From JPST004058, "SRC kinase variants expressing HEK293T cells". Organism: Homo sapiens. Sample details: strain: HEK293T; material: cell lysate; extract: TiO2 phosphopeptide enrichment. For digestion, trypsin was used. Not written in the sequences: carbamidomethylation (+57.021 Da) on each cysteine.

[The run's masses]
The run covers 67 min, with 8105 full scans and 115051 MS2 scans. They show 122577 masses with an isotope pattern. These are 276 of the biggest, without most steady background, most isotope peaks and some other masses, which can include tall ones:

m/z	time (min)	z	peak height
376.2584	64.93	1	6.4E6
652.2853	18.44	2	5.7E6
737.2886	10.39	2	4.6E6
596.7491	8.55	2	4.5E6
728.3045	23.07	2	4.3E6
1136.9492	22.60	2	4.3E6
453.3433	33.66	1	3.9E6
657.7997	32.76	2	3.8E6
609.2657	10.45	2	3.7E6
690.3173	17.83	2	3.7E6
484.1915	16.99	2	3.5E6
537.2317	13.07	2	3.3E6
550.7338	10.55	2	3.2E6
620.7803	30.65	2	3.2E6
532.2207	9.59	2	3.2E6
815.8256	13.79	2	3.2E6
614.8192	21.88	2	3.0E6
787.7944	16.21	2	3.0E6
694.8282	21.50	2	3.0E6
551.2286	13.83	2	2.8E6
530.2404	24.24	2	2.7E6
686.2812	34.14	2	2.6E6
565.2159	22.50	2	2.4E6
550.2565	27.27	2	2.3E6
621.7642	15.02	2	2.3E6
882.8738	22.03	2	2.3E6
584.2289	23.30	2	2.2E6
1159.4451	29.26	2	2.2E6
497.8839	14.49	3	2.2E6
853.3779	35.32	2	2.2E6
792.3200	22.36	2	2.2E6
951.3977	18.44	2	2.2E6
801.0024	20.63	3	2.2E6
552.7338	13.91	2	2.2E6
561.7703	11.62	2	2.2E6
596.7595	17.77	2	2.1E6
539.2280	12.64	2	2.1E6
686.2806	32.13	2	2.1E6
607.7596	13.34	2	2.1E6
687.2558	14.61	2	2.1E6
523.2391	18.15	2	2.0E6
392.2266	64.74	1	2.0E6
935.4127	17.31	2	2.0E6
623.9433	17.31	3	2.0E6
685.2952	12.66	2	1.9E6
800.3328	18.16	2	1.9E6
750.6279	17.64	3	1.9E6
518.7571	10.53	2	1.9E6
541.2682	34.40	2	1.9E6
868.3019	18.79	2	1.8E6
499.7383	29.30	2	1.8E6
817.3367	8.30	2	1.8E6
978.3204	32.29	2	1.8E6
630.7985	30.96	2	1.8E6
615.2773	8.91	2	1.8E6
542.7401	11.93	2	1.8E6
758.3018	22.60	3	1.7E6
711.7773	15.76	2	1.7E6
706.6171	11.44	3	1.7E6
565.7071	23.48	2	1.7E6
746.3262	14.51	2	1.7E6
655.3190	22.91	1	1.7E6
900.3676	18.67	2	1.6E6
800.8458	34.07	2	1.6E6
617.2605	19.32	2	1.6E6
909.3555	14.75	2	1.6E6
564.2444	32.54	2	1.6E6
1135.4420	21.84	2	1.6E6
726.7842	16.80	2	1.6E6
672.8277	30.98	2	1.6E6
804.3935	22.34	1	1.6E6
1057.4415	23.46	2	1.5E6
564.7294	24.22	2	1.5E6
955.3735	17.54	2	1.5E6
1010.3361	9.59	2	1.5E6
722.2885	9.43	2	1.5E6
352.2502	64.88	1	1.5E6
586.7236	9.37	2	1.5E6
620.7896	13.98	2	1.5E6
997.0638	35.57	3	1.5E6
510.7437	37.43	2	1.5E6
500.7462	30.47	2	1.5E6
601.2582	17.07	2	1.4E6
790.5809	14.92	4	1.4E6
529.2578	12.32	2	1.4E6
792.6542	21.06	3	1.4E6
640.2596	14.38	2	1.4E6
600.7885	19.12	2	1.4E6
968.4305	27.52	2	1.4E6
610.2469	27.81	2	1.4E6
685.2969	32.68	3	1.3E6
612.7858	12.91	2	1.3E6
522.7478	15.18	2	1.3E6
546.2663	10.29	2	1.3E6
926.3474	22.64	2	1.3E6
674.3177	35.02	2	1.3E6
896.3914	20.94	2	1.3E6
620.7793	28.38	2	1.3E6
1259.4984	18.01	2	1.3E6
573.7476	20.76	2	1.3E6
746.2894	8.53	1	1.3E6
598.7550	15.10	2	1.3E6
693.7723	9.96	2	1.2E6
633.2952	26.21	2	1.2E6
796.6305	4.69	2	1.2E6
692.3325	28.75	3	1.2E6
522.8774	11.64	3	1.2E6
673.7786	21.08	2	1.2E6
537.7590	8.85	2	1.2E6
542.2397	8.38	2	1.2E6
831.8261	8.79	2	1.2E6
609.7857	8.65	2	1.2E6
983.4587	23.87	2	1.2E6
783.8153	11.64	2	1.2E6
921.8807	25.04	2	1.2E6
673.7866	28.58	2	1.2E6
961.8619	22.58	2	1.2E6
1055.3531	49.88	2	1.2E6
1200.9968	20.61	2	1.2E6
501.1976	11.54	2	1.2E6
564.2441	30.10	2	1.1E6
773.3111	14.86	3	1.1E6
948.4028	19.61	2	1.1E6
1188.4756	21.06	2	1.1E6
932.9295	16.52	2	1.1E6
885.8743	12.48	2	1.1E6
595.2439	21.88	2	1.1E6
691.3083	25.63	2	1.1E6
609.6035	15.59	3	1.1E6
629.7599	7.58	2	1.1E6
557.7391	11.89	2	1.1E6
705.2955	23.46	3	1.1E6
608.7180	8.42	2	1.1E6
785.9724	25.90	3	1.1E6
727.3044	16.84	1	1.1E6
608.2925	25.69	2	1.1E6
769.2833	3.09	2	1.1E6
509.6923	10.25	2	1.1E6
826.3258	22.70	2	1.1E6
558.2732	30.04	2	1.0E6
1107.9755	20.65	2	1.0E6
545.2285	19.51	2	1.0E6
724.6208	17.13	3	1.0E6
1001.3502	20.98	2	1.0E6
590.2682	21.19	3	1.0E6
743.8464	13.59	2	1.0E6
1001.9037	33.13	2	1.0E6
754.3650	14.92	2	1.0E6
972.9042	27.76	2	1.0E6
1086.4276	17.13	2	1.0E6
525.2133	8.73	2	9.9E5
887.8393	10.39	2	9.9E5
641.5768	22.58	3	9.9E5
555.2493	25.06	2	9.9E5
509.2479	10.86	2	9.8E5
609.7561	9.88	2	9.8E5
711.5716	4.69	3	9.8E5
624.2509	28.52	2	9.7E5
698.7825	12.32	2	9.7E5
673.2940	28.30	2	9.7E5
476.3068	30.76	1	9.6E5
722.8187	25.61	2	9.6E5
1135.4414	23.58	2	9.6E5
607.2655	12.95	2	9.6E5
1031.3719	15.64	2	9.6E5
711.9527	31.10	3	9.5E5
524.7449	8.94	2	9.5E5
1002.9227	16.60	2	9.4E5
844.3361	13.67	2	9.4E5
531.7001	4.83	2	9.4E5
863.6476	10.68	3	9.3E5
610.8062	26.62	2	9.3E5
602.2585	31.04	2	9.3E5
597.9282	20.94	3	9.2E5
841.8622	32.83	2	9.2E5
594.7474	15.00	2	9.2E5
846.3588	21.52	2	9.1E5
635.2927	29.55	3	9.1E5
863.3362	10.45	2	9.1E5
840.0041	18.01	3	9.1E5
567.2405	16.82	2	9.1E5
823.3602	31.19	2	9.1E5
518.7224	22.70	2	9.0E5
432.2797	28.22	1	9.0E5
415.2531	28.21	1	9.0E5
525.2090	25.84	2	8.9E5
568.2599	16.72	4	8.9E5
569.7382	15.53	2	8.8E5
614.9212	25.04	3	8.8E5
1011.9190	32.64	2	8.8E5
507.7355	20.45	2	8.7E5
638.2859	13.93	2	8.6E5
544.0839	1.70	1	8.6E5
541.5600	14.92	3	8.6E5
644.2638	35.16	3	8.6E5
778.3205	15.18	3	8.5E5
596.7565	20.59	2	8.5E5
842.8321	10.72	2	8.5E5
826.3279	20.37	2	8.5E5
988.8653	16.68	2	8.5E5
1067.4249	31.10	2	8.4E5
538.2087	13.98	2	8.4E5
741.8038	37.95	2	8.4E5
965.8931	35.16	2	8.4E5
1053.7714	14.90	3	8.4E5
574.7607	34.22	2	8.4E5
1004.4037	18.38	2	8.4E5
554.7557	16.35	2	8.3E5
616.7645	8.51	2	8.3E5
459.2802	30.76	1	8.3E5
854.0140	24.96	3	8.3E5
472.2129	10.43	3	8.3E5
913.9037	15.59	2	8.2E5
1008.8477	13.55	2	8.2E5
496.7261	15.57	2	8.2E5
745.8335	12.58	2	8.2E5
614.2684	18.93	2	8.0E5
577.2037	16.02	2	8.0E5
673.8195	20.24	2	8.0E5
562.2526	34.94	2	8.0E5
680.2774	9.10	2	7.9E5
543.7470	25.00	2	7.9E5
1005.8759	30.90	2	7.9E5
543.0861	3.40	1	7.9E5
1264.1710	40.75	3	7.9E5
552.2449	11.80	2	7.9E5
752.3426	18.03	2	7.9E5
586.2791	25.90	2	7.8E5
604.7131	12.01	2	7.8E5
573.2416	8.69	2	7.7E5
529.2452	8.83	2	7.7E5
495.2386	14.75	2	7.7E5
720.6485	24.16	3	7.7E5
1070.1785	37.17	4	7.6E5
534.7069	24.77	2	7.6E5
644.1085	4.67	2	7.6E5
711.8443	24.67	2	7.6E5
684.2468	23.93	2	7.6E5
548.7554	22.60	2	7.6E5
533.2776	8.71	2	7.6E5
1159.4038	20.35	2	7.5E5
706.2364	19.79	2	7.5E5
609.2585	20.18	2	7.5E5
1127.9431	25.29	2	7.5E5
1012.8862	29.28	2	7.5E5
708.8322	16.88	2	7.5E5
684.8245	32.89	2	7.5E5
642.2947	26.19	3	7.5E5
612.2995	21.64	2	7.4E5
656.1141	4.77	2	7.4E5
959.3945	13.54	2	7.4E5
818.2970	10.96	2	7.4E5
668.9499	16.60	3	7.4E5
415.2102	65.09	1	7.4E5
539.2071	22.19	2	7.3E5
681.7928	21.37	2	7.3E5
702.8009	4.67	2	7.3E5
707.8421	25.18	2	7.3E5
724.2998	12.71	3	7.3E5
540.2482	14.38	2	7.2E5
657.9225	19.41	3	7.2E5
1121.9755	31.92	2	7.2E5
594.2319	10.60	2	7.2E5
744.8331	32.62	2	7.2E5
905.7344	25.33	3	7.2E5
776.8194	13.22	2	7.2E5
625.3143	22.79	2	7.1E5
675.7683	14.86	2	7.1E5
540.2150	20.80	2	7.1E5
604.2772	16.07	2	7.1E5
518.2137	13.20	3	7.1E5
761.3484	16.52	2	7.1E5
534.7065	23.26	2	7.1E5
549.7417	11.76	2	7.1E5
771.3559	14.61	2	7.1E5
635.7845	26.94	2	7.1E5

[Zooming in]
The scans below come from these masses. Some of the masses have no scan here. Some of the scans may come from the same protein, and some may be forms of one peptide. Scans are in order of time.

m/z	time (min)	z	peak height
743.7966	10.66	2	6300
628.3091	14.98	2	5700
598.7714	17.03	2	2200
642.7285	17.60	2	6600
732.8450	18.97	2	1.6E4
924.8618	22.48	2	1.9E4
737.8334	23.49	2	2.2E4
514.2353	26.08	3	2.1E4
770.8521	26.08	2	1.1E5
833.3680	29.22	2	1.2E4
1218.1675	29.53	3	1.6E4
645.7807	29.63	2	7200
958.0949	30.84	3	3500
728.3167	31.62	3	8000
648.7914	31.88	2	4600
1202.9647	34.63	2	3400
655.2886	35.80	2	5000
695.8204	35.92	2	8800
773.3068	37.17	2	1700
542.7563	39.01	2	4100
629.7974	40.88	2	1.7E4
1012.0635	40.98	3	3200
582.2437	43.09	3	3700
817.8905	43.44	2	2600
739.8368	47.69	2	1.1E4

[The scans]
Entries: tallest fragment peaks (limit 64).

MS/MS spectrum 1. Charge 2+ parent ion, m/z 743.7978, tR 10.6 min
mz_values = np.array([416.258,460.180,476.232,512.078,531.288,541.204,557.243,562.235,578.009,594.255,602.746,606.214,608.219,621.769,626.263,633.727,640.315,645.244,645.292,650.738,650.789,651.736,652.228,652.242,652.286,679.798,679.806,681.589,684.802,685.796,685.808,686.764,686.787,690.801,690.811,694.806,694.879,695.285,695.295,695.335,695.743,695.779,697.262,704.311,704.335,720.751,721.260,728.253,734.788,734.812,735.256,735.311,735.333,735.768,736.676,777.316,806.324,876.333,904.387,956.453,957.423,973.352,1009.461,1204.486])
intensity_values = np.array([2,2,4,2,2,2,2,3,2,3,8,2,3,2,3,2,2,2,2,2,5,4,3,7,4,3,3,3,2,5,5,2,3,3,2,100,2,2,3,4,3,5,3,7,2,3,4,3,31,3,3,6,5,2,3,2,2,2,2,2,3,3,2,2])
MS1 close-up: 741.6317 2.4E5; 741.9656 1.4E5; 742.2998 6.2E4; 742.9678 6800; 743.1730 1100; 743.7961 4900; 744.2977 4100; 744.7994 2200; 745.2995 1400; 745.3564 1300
Peaks accounted for: b5 606.214, y5-18 695.285, p-98^2 694.806, p-18^2 734.788
Match: T(ph)PTPEPAEVET(ph)R (prob. 30%); TPT(ph)PEPAEVET(ph)R (prob. 25%)
The peaks do not settle the modification site.
Source protein: Nuclear receptor-binding protein (NRBP1, Q9UHY1), if the peptide is right

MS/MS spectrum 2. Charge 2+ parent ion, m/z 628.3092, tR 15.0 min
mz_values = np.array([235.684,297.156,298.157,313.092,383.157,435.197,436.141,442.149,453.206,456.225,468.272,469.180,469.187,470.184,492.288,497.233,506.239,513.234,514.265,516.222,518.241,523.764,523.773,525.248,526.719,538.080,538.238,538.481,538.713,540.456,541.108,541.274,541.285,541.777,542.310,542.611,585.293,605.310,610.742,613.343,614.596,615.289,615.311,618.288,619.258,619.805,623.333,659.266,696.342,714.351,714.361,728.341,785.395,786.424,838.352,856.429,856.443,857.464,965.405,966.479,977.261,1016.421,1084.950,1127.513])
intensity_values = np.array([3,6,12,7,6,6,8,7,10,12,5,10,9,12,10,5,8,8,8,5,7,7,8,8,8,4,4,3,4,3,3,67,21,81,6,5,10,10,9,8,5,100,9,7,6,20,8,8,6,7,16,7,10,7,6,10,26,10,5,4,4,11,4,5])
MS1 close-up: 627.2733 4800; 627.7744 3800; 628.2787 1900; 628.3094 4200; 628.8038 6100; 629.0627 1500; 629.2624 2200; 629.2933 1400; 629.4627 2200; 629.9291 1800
Peaks accounted for: y3 518.241, y4 615.289, y5 714.361, y6 785.395, y7 856.429, y9^2 541.274, b4-17 383.157, b5-18 453.206, int(PQA) 297.156, int(PY(ph)K) 469.187, y9^2 M+1 541.777
Match: SSPQAAVPY(ph)KK (prob. 99%)
Source protein: Activity-dependent neuroprotector homeobox protein (ADNP, Q9H2P0)

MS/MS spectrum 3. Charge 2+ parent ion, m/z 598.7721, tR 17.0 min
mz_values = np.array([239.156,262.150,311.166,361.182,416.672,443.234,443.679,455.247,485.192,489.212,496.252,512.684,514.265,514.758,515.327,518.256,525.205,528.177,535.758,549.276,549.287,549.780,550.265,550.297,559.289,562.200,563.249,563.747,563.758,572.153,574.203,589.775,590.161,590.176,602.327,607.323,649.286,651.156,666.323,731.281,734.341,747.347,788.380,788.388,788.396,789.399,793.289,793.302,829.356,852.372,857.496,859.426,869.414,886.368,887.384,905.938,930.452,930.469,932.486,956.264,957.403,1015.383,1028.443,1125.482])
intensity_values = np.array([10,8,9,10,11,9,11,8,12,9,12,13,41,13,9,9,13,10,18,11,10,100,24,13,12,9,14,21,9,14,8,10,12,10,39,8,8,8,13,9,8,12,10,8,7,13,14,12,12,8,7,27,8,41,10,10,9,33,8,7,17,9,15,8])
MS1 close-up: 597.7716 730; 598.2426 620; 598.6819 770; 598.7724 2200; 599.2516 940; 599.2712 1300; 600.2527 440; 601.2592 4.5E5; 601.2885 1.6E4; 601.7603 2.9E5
Peaks accounted for: y7 829.356, y8 886.368, y8^2 443.679, y9 957.403, y10 1028.443, y11 1125.482, y11^2 563.249, b4 311.166, y6-98 602.327, y8-98 788.388, y9-98 859.426, y10-98 930.469, y11-98^2 514.265, p-98^2 549.780, p-18^2 589.775
Match: APAAGESLS(ph)GTR (prob. 45%); APAAGES(ph)LSGTR (prob. 40%); APAAGESLSGT(ph)R (prob. 15%)
The peaks do not settle the modification site.
Source protein: TBC1 domain family member 10A (TBC1D10A, Q9BXI6)

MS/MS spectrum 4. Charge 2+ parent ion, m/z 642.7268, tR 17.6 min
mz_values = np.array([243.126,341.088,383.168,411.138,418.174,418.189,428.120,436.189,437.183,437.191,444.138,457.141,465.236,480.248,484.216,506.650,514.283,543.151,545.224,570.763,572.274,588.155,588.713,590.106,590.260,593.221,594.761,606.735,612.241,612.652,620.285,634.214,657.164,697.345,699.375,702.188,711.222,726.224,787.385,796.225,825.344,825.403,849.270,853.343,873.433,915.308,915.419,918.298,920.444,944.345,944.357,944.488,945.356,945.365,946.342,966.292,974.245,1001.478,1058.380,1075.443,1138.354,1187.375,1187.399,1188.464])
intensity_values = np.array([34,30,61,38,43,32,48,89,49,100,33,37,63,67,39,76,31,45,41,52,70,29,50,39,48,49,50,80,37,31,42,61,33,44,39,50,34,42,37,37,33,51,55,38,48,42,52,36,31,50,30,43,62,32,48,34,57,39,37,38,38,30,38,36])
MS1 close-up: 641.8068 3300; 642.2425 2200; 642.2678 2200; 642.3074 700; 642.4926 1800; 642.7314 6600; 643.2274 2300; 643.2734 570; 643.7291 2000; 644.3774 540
Peaks accounted for: y3 436.189, y7 944.357, y8 1187.399, b2 341.088, b3 428.120, b4 588.155, b5 702.188, b6 849.270, b8 1138.354, y3-18 418.174, p-17^2 634.214, y7 M+1 945.365
Match: PY(ph)SCNFCEK (prob. 95%)
Source protein: Zinc finger protein 384 (ZNF384, Q8TF68)

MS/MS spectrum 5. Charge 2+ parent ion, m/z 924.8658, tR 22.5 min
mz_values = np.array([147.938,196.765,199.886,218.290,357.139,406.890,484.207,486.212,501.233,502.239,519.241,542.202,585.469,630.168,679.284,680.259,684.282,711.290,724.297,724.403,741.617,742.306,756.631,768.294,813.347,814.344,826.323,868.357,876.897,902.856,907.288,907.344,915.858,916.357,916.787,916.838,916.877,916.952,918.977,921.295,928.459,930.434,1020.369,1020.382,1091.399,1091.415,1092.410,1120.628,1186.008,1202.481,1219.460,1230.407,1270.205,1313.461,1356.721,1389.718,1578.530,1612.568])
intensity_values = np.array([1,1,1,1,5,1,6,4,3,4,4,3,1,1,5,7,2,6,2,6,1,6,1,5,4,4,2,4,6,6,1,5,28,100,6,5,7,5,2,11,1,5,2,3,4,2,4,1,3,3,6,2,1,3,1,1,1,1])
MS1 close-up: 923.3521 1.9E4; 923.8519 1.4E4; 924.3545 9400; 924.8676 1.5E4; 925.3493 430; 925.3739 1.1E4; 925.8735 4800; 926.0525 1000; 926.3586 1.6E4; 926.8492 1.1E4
Peaks accounted for: y5 921.295, y6 1020.369, y7 1091.399, y8 1219.460, y10^2 724.297, b5 501.233, b5-17 484.207, p-18^2 915.858, p-17^2 916.357, int(QAVY(ph)) 542.202, y7 M+1 1092.410
Match: QADSVEQAVY(ph)Y(ph)CKK (prob. 90%)
Source protein: Activity-dependent neuroprotector homeobox protein (ADNP, Q9H2P0)

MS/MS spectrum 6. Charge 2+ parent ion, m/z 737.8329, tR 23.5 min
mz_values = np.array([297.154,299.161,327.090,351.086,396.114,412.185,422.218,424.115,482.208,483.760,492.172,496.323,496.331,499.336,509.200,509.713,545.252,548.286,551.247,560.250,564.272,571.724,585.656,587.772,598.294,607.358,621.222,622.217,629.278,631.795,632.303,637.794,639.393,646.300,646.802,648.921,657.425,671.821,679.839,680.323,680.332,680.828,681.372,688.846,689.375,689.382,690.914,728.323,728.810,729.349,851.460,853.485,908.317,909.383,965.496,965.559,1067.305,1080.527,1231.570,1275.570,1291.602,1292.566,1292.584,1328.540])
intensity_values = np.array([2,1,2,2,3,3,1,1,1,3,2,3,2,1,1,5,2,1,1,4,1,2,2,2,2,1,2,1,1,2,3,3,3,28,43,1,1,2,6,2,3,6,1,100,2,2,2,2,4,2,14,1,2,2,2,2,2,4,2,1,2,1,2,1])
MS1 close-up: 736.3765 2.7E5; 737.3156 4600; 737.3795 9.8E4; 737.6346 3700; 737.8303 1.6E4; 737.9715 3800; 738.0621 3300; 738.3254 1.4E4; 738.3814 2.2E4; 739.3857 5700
Peaks accounted for: y4 496.323, y7 851.460, y8 965.496, y9 1080.527, b11 1328.540, y5-18 607.358, y11-98^2 632.303, b3-98 297.154, b4-98 412.185, b9-98^2 509.713, p-98^2 688.846
Match: IS(ph)NDNPEEHVLK (prob. 99%)
Source protein: Activity-dependent neuroprotector homeobox protein (ADNP, Q9H2P0)

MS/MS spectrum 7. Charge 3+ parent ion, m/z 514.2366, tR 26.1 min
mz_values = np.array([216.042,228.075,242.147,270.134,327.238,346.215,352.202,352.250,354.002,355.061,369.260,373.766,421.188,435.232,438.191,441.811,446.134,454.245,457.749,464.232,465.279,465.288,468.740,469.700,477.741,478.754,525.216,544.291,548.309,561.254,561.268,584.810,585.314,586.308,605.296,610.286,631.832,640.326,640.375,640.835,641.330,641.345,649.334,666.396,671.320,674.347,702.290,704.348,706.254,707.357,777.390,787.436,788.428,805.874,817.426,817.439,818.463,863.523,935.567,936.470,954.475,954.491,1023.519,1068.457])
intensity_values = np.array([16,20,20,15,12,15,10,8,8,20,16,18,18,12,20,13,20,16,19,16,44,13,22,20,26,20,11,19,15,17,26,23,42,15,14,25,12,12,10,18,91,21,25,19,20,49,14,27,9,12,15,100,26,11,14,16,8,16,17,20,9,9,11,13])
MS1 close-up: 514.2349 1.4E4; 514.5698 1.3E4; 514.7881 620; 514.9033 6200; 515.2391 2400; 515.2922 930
Peaks accounted for: y6 704.348, y7 817.426, y8 954.491, y8^2 477.741, y10^2 584.810, y11^2 649.334, b7^2 469.700, y8-18 936.470, y8-18^2 468.740, y11-18^2 640.326, b5-18 706.254, b8-18^2 525.216, a1 216.042, a3 446.134
Match: Y(ph)ETIHLTEEPTK (prob. 95%)
Source protein: Activity-dependent neuroprotector homeobox protein (ADNP, Q9H2P0)

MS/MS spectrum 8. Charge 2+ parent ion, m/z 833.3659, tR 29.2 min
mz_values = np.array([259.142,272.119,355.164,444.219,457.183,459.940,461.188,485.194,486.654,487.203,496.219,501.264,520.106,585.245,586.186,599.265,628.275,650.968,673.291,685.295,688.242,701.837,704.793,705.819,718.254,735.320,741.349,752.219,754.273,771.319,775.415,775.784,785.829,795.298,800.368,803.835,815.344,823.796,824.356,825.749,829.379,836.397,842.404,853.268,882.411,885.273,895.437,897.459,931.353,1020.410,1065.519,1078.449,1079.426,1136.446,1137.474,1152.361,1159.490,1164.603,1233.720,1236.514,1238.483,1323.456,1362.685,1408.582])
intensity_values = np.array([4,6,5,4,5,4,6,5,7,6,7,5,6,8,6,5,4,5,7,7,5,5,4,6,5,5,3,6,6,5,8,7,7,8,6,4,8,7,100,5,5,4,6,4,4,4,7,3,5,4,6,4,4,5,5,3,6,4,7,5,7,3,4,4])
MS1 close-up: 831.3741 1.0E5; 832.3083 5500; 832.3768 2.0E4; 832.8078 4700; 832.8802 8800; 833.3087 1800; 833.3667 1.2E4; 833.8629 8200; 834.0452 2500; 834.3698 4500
Peaks accounted for: y8 1137.474, y9 1236.514, y11 1408.582, y11^2 704.793, b3-18 355.164, b6-18 754.273, p-18^2 824.356
Match: EKN(deam)GVY(ph)ISEENFR (prob. 30%)
Source protein: Kinesin-like protein KIF11 (KIF11, P52732), if the peptide is right

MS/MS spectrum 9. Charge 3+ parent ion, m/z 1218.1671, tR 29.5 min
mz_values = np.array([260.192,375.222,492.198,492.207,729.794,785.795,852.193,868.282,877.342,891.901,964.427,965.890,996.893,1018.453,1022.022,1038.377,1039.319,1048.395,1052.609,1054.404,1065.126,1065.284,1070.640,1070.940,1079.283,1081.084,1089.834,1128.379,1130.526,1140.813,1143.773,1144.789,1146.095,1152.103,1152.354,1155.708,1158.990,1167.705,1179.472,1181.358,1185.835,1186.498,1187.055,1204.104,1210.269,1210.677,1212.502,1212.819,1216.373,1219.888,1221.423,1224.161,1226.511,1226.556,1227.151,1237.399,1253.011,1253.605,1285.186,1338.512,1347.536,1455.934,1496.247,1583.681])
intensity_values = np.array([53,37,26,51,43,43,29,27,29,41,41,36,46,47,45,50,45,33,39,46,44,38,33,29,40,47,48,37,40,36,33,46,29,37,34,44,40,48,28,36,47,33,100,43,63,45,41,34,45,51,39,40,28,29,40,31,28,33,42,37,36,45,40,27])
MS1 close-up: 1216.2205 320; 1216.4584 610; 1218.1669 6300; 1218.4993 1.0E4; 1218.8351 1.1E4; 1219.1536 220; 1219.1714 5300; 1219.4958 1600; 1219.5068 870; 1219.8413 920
Peaks accounted for: y2 260.192, y3 375.222, y17^2 965.890, b4 492.207, y21-17^2 1179.472, p-17^3 1212.502
Match: SFEQPSSEASVEDSNQADVKSDEET(ph)DDGVDDLK (prob. 10%); SFEQPSS(ph)EASVEDSNQADVKSDEETDDGVDDLK (prob. 10%); SFEQPS(ph)SEASVEDSNQADVKSDEETDDGVDDLK (prob. 10%); SFEQPSSEAS(ph)VEDSNQADVKSDEETDDGVDDLK (prob. 10%)
The peaks do not settle the modification site.
Source protein: DmX-like protein 1 (DMXL1, Q9Y485), if the peptide is right

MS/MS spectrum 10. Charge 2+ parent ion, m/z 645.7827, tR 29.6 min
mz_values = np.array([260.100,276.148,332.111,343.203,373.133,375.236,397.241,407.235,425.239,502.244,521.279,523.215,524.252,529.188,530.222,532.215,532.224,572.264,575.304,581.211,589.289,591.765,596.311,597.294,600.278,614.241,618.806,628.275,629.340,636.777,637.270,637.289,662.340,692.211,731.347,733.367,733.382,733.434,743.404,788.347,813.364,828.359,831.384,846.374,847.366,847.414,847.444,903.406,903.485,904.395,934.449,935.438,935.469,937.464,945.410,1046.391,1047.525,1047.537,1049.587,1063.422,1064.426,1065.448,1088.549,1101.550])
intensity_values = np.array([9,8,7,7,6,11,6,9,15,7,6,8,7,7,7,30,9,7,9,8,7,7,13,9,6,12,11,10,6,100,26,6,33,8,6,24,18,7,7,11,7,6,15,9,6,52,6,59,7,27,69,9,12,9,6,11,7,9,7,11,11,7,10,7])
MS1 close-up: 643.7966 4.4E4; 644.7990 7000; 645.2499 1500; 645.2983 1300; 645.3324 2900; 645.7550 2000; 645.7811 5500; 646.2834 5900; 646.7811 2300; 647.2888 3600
Peaks accounted for: y3 375.236, y5 731.347, y6 846.374, y7 903.406, y8 1063.422, y8^2 532.215, y6-18 828.359, y8-17 1046.391, y8-18^2 523.215, p-18^2 636.777, p-17^2 637.270, y8 M+1 1064.426
Match: QVCGDY(ph)LLSR (prob. 99%)
Source protein: Influenza virus NS1A-binding protein (IVNS1ABP, Q9Y6Y0)
Apparently also in the isolation window: ELISNASDALEK (2+), giving y5 575.304, y7 733.367, y8 847.414, y9 934.449, y10 1047.525

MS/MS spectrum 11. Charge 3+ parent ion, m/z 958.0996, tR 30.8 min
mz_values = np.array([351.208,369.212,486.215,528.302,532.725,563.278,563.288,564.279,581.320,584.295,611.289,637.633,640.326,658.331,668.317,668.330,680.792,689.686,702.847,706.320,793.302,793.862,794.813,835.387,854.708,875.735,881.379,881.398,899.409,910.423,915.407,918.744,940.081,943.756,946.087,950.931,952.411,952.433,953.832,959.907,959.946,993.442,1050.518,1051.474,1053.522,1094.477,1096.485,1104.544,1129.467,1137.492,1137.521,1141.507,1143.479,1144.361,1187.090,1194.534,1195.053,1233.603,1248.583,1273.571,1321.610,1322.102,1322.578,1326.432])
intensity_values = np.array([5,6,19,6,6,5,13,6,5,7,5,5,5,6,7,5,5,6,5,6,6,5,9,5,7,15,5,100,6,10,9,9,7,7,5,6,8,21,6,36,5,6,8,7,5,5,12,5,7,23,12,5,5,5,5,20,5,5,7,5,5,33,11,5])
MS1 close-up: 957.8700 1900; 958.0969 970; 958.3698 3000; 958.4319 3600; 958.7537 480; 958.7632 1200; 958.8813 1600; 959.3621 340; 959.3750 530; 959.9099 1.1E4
Peaks accounted for: y5 611.289, y12^2 706.320, y21^2 1137.492, y25^2 1321.610, y25^3 881.398, b5 486.215, y9-18 1094.477, b7-18 668.330, p-17^3 952.411
Match: ETPGTLSSDTNDSGVELGEESRSS(ph)PLK (prob. 40%); ETPGTLSSDTNDSGVELGEESRS(ph)SPLK (prob. 10%); ETPGTLSSDTNDSGVELGEES(ph)RSSPLK (prob. 5%)
The peaks do not settle the modification site.
Source protein: Transforming acidic coiled-coil-containing protein 1 (TACC1, O75410), if the peptide is right

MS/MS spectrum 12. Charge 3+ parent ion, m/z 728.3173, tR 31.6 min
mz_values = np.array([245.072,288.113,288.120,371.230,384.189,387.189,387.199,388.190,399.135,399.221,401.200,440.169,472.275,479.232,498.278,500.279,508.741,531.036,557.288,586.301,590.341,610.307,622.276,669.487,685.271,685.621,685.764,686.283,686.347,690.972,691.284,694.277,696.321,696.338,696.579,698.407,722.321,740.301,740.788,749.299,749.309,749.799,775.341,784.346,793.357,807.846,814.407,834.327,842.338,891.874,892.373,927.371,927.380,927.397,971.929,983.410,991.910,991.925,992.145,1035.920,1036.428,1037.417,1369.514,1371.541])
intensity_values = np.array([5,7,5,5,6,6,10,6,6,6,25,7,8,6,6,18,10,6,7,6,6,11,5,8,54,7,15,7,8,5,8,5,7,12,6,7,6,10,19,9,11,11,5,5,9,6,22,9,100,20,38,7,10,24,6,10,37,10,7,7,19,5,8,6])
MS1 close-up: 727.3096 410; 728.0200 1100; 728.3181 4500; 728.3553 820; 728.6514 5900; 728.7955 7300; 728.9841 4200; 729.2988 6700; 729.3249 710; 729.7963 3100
Peaks accounted for: y11 1369.514, y11^2 685.271, y12^2 749.299, y13^2 842.338, y14^2 891.874, y15^2 927.397, y16^2 991.910, b4 401.200, b5 500.279, b6 686.347, b7 814.407, y12-18^2 740.301, y12-17^2 740.788, y16-17^2 983.410, a5 472.275, p-18^3 722.321, int(SEA) 288.120, int(SEAV) 387.189, y12^2 M+1 749.799, y14^2 M+1 892.373
Match: LSEAVWQPEEHY(ph)SSSPEK (prob. 80%)
Source protein: DmX-like protein 1 (DMXL1, Q9Y485), if the peptide is right

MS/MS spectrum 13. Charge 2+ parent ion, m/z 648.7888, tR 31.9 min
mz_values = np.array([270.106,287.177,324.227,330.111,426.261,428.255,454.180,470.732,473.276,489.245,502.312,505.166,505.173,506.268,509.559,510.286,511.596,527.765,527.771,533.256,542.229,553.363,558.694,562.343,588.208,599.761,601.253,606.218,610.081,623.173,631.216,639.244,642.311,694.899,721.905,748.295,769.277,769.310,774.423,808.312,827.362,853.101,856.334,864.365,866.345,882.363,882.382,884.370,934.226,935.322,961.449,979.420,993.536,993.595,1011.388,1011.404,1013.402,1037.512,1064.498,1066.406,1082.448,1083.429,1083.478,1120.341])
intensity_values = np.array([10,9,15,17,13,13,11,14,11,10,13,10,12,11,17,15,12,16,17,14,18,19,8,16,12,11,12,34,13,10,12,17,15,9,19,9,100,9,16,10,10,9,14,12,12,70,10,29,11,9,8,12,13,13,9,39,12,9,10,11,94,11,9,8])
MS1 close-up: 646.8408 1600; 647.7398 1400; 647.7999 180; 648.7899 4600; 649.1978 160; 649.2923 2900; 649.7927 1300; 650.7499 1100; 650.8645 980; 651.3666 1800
Peaks accounted for: y3 505.166, y4 606.218, y5 769.277, y6 882.363, y7 1011.404, y8 1082.448, y4-18 588.208, y6-18 864.365, b5-18 510.286, int(YTY(ph)D) 623.173
Match: TLAELYTY(ph)DK (prob. 99%)
Source protein: Vacuolar protein sorting-associated protein 41 homolog (VPS41, P49754)

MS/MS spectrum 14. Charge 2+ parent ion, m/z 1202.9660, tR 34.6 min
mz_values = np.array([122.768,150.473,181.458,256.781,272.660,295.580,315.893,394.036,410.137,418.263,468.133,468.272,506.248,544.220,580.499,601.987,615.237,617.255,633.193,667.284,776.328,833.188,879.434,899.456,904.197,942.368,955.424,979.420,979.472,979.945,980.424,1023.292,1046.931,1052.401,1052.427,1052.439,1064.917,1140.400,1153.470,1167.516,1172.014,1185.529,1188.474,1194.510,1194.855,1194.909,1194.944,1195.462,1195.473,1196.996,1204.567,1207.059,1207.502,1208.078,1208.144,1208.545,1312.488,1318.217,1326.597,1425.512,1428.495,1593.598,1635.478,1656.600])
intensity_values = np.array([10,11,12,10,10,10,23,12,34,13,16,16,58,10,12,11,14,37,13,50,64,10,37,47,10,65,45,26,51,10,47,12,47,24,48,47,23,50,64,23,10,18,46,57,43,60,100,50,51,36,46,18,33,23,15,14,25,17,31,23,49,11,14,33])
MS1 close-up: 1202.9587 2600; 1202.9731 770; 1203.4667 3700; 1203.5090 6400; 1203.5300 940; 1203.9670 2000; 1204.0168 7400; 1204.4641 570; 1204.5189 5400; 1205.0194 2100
Peaks accounted for: y4 506.248, y8 979.420, y10 1194.510, b3 410.137, b8 1140.400, b10 1312.488
Match: YDMLQMDY(ph)ATNTQDEEETK (prob. 90%)
Source protein: Poly [ADP-ribose] polymerase 2 (PARP2, Q9UGN5)

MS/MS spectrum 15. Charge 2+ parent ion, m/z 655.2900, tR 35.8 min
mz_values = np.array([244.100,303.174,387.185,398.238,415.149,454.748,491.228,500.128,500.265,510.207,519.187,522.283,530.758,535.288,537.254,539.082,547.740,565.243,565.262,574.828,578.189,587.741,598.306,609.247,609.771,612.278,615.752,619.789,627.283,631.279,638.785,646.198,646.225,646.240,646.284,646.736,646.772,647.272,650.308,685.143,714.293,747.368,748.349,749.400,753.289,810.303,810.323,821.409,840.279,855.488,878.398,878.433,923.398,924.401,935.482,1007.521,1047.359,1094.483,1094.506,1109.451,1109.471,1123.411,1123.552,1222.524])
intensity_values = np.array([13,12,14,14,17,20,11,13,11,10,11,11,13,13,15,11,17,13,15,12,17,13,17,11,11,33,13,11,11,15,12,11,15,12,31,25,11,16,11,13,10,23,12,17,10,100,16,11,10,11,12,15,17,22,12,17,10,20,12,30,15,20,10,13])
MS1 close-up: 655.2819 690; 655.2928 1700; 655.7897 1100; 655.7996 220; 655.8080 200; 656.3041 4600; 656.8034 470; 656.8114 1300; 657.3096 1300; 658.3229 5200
Peaks accounted for: y5 753.289, y6 810.303, y7 923.398, y9 1109.451, y10 1222.524, b4 387.185, b5 500.265, p-18^2 646.284, p-17^2 646.772, p-17^2 M+1 647.272
Match: SLGELGY(ph)ESFK (prob. 98%)
Source protein: Opioid growth factor receptor-like protein 1 (OGFRL1, Q5TC84)

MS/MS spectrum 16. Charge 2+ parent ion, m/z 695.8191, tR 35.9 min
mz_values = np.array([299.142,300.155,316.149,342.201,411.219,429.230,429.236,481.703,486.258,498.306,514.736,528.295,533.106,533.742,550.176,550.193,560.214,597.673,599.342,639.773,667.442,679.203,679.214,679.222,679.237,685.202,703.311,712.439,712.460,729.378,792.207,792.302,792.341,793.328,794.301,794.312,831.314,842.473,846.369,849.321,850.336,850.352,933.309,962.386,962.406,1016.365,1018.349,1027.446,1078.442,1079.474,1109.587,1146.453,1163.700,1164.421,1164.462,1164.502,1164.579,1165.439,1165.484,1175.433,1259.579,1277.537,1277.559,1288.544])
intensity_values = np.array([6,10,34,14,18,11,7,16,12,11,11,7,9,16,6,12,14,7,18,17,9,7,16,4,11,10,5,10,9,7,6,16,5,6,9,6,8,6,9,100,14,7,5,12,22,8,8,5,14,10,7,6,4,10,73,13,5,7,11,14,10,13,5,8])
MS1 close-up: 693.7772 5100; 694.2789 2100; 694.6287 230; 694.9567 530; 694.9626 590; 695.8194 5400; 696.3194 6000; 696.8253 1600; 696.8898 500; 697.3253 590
Peaks accounted for: y3 550.176, y4 679.214, y5 792.302, y6 849.321, y7 962.406, y7^2 481.703, y9 1164.462, y10 1277.559, b4 429.236, b6 599.342, y6-18 831.314, y9-18 1146.453, b4-18 411.219, int(GLE) 300.155, int(LSD) 316.149
Match: ILSDIGLEY(ph)CK (prob. 99%)
Source protein: Activity-dependent neuroprotector homeobox protein (ADNP, Q9H2P0)

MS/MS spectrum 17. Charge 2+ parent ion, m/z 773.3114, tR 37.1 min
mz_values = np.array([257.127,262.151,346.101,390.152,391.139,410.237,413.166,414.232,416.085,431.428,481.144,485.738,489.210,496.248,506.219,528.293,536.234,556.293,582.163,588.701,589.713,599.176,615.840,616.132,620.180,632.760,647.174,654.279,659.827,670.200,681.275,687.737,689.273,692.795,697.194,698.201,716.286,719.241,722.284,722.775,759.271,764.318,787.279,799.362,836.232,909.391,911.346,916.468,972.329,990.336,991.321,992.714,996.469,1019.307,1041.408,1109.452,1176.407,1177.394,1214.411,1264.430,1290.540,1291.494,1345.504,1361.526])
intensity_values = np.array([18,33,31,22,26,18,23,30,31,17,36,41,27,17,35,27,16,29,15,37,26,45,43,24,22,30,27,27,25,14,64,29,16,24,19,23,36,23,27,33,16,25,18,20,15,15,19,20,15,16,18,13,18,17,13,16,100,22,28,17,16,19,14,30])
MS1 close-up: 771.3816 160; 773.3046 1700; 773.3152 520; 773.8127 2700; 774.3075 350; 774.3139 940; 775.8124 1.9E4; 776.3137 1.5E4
Peaks accounted for: y3 489.210, y6 990.336, y7 1176.407, y7^2 588.701, y10^2 716.286, b3 257.127, b5 556.293, y6-18 972.329, b7-17 911.346, a5 528.293
Match: NAALWEY(ph)EVY(ph)K (prob. 95%)
Source protein: Vacuolar protein sorting-associated protein 41 homolog (VPS41, P49754)

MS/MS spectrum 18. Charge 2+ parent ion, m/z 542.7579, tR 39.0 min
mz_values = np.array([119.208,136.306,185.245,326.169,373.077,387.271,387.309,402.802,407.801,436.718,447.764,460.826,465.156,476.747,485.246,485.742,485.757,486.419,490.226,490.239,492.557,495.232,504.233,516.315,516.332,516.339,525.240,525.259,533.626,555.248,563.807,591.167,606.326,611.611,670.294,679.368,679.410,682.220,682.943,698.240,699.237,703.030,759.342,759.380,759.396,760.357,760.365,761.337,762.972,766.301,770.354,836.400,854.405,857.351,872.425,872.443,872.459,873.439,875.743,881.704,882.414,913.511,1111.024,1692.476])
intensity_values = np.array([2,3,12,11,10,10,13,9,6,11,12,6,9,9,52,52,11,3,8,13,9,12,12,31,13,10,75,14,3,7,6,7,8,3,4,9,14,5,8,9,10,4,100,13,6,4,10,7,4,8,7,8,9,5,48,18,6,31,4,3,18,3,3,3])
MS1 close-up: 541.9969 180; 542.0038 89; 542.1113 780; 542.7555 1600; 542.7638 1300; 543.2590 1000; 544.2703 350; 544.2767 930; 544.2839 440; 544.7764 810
Peaks accounted for: y3 387.271, y4 516.315, y5 759.342, y6 872.425, y6^2 436.718, y7^2 485.246, b3 326.169, b5 698.240, y6-18 854.405
Match: DPLY(ph)EIVR (prob. 99%)
Source protein: Activity-dependent neuroprotector homeobox protein (ADNP, Q9H2P0)

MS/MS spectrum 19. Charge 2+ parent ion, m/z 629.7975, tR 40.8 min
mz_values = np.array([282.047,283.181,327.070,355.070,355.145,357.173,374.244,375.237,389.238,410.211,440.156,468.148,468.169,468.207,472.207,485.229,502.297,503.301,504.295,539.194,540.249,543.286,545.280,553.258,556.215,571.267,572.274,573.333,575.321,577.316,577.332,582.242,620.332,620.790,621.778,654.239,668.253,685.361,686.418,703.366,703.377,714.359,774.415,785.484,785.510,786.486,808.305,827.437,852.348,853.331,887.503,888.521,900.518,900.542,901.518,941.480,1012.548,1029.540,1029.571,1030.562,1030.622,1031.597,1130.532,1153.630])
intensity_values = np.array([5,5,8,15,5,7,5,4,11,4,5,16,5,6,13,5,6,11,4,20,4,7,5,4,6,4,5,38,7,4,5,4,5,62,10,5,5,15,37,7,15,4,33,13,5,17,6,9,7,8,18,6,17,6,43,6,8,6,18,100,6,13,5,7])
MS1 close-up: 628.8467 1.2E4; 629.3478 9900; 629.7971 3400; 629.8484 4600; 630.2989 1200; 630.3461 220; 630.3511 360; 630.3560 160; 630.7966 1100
Peaks accounted for: y3 389.238, y4 575.321, y5 703.377, y6 774.415, y7 887.503, y8 1130.532, b4 556.215, y5-18 685.361, b2-17 355.070, b3-17 468.148, b4-17 539.194, b6-18 852.348, b6-17 853.331, p-18^2 620.790
Match: QY(ph)LAQWLEK (prob. 99%)
Source protein: Signal transducer and activator of transcription 1-alpha/beta (STAT1, P42224)
Apparently also in the isolation window: NIEDVIAQGIGK (2+), giving b4 472.207, y5 502.297, y6 573.333, y7 686.418, y8 785.484, y9 900.518

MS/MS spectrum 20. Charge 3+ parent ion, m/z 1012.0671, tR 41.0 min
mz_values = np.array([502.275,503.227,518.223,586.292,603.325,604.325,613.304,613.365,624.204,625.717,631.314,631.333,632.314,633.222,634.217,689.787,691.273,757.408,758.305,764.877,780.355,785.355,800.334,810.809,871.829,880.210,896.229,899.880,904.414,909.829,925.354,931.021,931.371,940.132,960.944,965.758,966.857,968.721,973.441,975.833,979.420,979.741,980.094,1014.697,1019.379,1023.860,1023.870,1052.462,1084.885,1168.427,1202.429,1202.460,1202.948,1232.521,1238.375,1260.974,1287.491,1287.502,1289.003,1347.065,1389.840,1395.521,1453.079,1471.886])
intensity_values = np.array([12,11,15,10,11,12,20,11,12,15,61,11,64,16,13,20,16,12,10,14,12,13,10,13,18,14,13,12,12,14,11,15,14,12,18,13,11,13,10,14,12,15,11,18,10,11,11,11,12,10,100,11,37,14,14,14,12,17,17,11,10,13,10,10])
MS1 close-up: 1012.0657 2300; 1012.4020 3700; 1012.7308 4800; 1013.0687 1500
Peaks accounted for: y10^2 633.222, y15^2 966.857, y16^2 1023.870, y19^2 1202.429, y21^2 1287.491, y23^2 1395.521, b5 518.223, b6 631.314, y10-18^2 624.204, b6-18 613.304, p-98^3 979.420
Match: MLESGLPEMNDPY(ph)VLS(ph)PEDDDDHQK (prob. 90%)
Source protein: Zinc finger protein 384 (ZNF384, Q8TF68)

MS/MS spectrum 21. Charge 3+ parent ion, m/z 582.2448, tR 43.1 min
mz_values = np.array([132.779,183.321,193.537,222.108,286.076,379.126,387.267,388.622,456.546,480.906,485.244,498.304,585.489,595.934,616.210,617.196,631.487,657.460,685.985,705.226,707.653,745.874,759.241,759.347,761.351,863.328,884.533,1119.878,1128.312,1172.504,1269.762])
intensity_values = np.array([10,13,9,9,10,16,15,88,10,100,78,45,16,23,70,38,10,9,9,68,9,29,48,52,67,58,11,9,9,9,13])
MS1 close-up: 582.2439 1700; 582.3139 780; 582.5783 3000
Relative to scan 18, the neutral mass is about 660.21 Da heavier. Shared peaks include scan 18's y3, y5 and y7^2.
Peaks accounted for: y3 387.267, y5 759.347, y7^2 485.244, b5^2 388.622, y4-18 498.304, int(TY(ph)RD) 616.210
Match: CTY(ph)RDPLY(ph)EIVR (prob. 70%); CT(ph)YRDPLY(ph)EIVR (prob. 20%)
The peaks do not settle the modification site.
Source protein: Activity-dependent neuroprotector homeobox protein (ADNP, Q9H2P0)

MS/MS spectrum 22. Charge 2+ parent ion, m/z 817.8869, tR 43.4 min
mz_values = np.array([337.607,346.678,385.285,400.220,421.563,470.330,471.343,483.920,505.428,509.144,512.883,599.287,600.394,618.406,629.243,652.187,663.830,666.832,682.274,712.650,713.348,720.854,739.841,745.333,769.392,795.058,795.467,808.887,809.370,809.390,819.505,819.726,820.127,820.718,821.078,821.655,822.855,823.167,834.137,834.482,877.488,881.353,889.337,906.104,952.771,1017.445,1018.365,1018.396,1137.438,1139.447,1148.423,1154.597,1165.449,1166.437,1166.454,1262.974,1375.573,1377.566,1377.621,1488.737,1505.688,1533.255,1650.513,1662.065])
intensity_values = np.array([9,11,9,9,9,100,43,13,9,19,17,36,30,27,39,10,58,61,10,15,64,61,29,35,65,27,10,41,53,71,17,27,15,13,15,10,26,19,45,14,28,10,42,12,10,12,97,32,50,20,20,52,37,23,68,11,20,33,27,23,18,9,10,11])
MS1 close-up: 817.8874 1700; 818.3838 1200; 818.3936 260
Peaks accounted for: y4 470.330, y7 877.488, y10 1377.621, y11^2 739.841, b6 889.337, b7 1018.365, b8 1165.449, b10 1375.573, b8-17 1148.423, p-18^2 808.887, p-17^2 809.370, p-18^2 M+1 809.390
Match: RTY(ph)EQMEFPLLK (prob. 98%)
Source protein: Activity-dependent neuroprotector homeobox protein (ADNP, Q9H2P0)

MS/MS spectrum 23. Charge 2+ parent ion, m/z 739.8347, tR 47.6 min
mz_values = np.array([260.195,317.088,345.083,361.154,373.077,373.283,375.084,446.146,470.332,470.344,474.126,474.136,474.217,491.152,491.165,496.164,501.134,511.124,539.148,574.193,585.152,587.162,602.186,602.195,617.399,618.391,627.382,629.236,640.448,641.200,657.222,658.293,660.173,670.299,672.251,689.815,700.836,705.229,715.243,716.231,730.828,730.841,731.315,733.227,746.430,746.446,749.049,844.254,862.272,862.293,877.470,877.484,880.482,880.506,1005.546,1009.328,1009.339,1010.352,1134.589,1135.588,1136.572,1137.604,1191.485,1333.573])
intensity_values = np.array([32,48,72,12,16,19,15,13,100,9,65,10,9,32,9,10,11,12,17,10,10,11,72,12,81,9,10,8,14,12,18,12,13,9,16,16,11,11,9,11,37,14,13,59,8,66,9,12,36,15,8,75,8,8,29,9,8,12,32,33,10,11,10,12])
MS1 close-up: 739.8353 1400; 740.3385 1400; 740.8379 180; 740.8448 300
Against scan 22, this peptide measures about 156.10 Da lighter. Recurring here: that scan's y4 and y7. Shifted by that mass: that scan's b6 to 733.227 (b5 here), b7 to 862.272 (b6 here), b8 to 1009.339 (b7 here).
Peaks accounted for: y2 260.195, y3 373.283, y4 470.332, y5 617.399, y6 746.446, y7 877.484, y8 1005.546, y9 1134.589, b2 345.083, b3 474.126, b4 602.186, b5 733.227, b6 862.272, b7 1009.339, b4-17 585.152, b6-18 844.254, a2 317.088, a4 574.193, a5 705.229, p-18^2 730.828, p-17^2 731.315, int(Y(ph)E) 373.077, y9 M+1 1135.588
Match: TY(ph)EQMEFPLLK (prob. 99%)
Source protein: Activity-dependent neuroprotector homeobox protein (ADNP, Q9H2P0)

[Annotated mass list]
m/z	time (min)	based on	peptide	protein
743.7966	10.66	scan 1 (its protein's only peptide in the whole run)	T(ph)PTPEPAEVET(ph)R (only a guess)	NRBP1, if the peptide is right (rests on one peptide)
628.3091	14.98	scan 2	SSPQAAVPY(ph)KK	ADNP
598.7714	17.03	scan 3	APAAGESLS(ph)GTR (site uncertain)	TBC1D10A
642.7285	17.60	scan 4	PY(ph)SCNFCEK	ZNF384
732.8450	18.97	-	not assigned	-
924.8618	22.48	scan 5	QADSVEQAVY(ph)Y(ph)CKK	ADNP
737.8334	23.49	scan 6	IS(ph)NDNPEEHVLK	ADNP
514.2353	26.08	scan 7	Y(ph)ETIHLTEEPTK	ADNP
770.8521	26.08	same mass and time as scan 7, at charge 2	Y(ph)ETIHLTEEPTK	ADNP
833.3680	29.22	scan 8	EKN(deam)GVY(ph)ISEENFR (only a guess)	KIF11, if the peptide is right
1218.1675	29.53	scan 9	SFEQPSSEASVEDSNQADVKSDEET(ph)DDGVDDLK (only a guess)	DMXL1, if the peptide is right
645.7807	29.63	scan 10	QVCGDY(ph)LLSR	IVNS1ABP
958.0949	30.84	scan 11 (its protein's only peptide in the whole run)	ETPGTLSSDTNDSGVELGEESRSS(ph)PLK (only a guess)	TACC1, if the peptide is right (rests on one peptide)
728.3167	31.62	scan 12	LSEAVWQPEEHY(ph)SSSPEK (uncertain)	DMXL1, if the peptide is right
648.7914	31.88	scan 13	TLAELYTY(ph)DK	VPS41
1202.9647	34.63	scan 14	YDMLQMDY(ph)ATNTQDEEETK	PARP2
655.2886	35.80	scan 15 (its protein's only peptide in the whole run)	SLGELGY(ph)ESFK	OGFRL1 (rests on one peptide)
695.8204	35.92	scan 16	ILSDIGLEY(ph)CK	ADNP
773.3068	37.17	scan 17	NAALWEY(ph)EVY(ph)K	VPS41
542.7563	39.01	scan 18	DPLY(ph)EIVR	ADNP
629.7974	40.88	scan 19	QY(ph)LAQWLEK	STAT1
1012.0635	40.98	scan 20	MLESGLPEMNDPY(ph)VLS(ph)PEDDDDHQK	ZNF384
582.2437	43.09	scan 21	CTY(ph)RDPLY(ph)EIVR (site uncertain)	ADNP
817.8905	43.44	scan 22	RTY(ph)EQMEFPLLK	ADNP
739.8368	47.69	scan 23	TY(ph)EQMEFPLLK	ADNP

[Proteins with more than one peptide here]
- Scans 2, 5, 6, 7, 16, 18, 21, 22 and 23: 9 peptides of Activity-dependent neuroprotector homeobox protein (ADNP, Q9H2P0). These scans cover residues 22-32, 156-181, 607-617, 717-728, 903-914 and 936-947 of its 1102 residues.
- Scans 4 and 20: 2 peptides of Zinc finger protein 384 (ZNF384, Q8TF68). These scans cover residues 199-223 and 283-291 of its 577 residues.
- Scans 13 and 17: 2 peptides of Vacuolar protein sorting-associated protein 41 homolog (VPS41, P49754). These scans cover residues 425-435 and 513-522 of its 854 residues.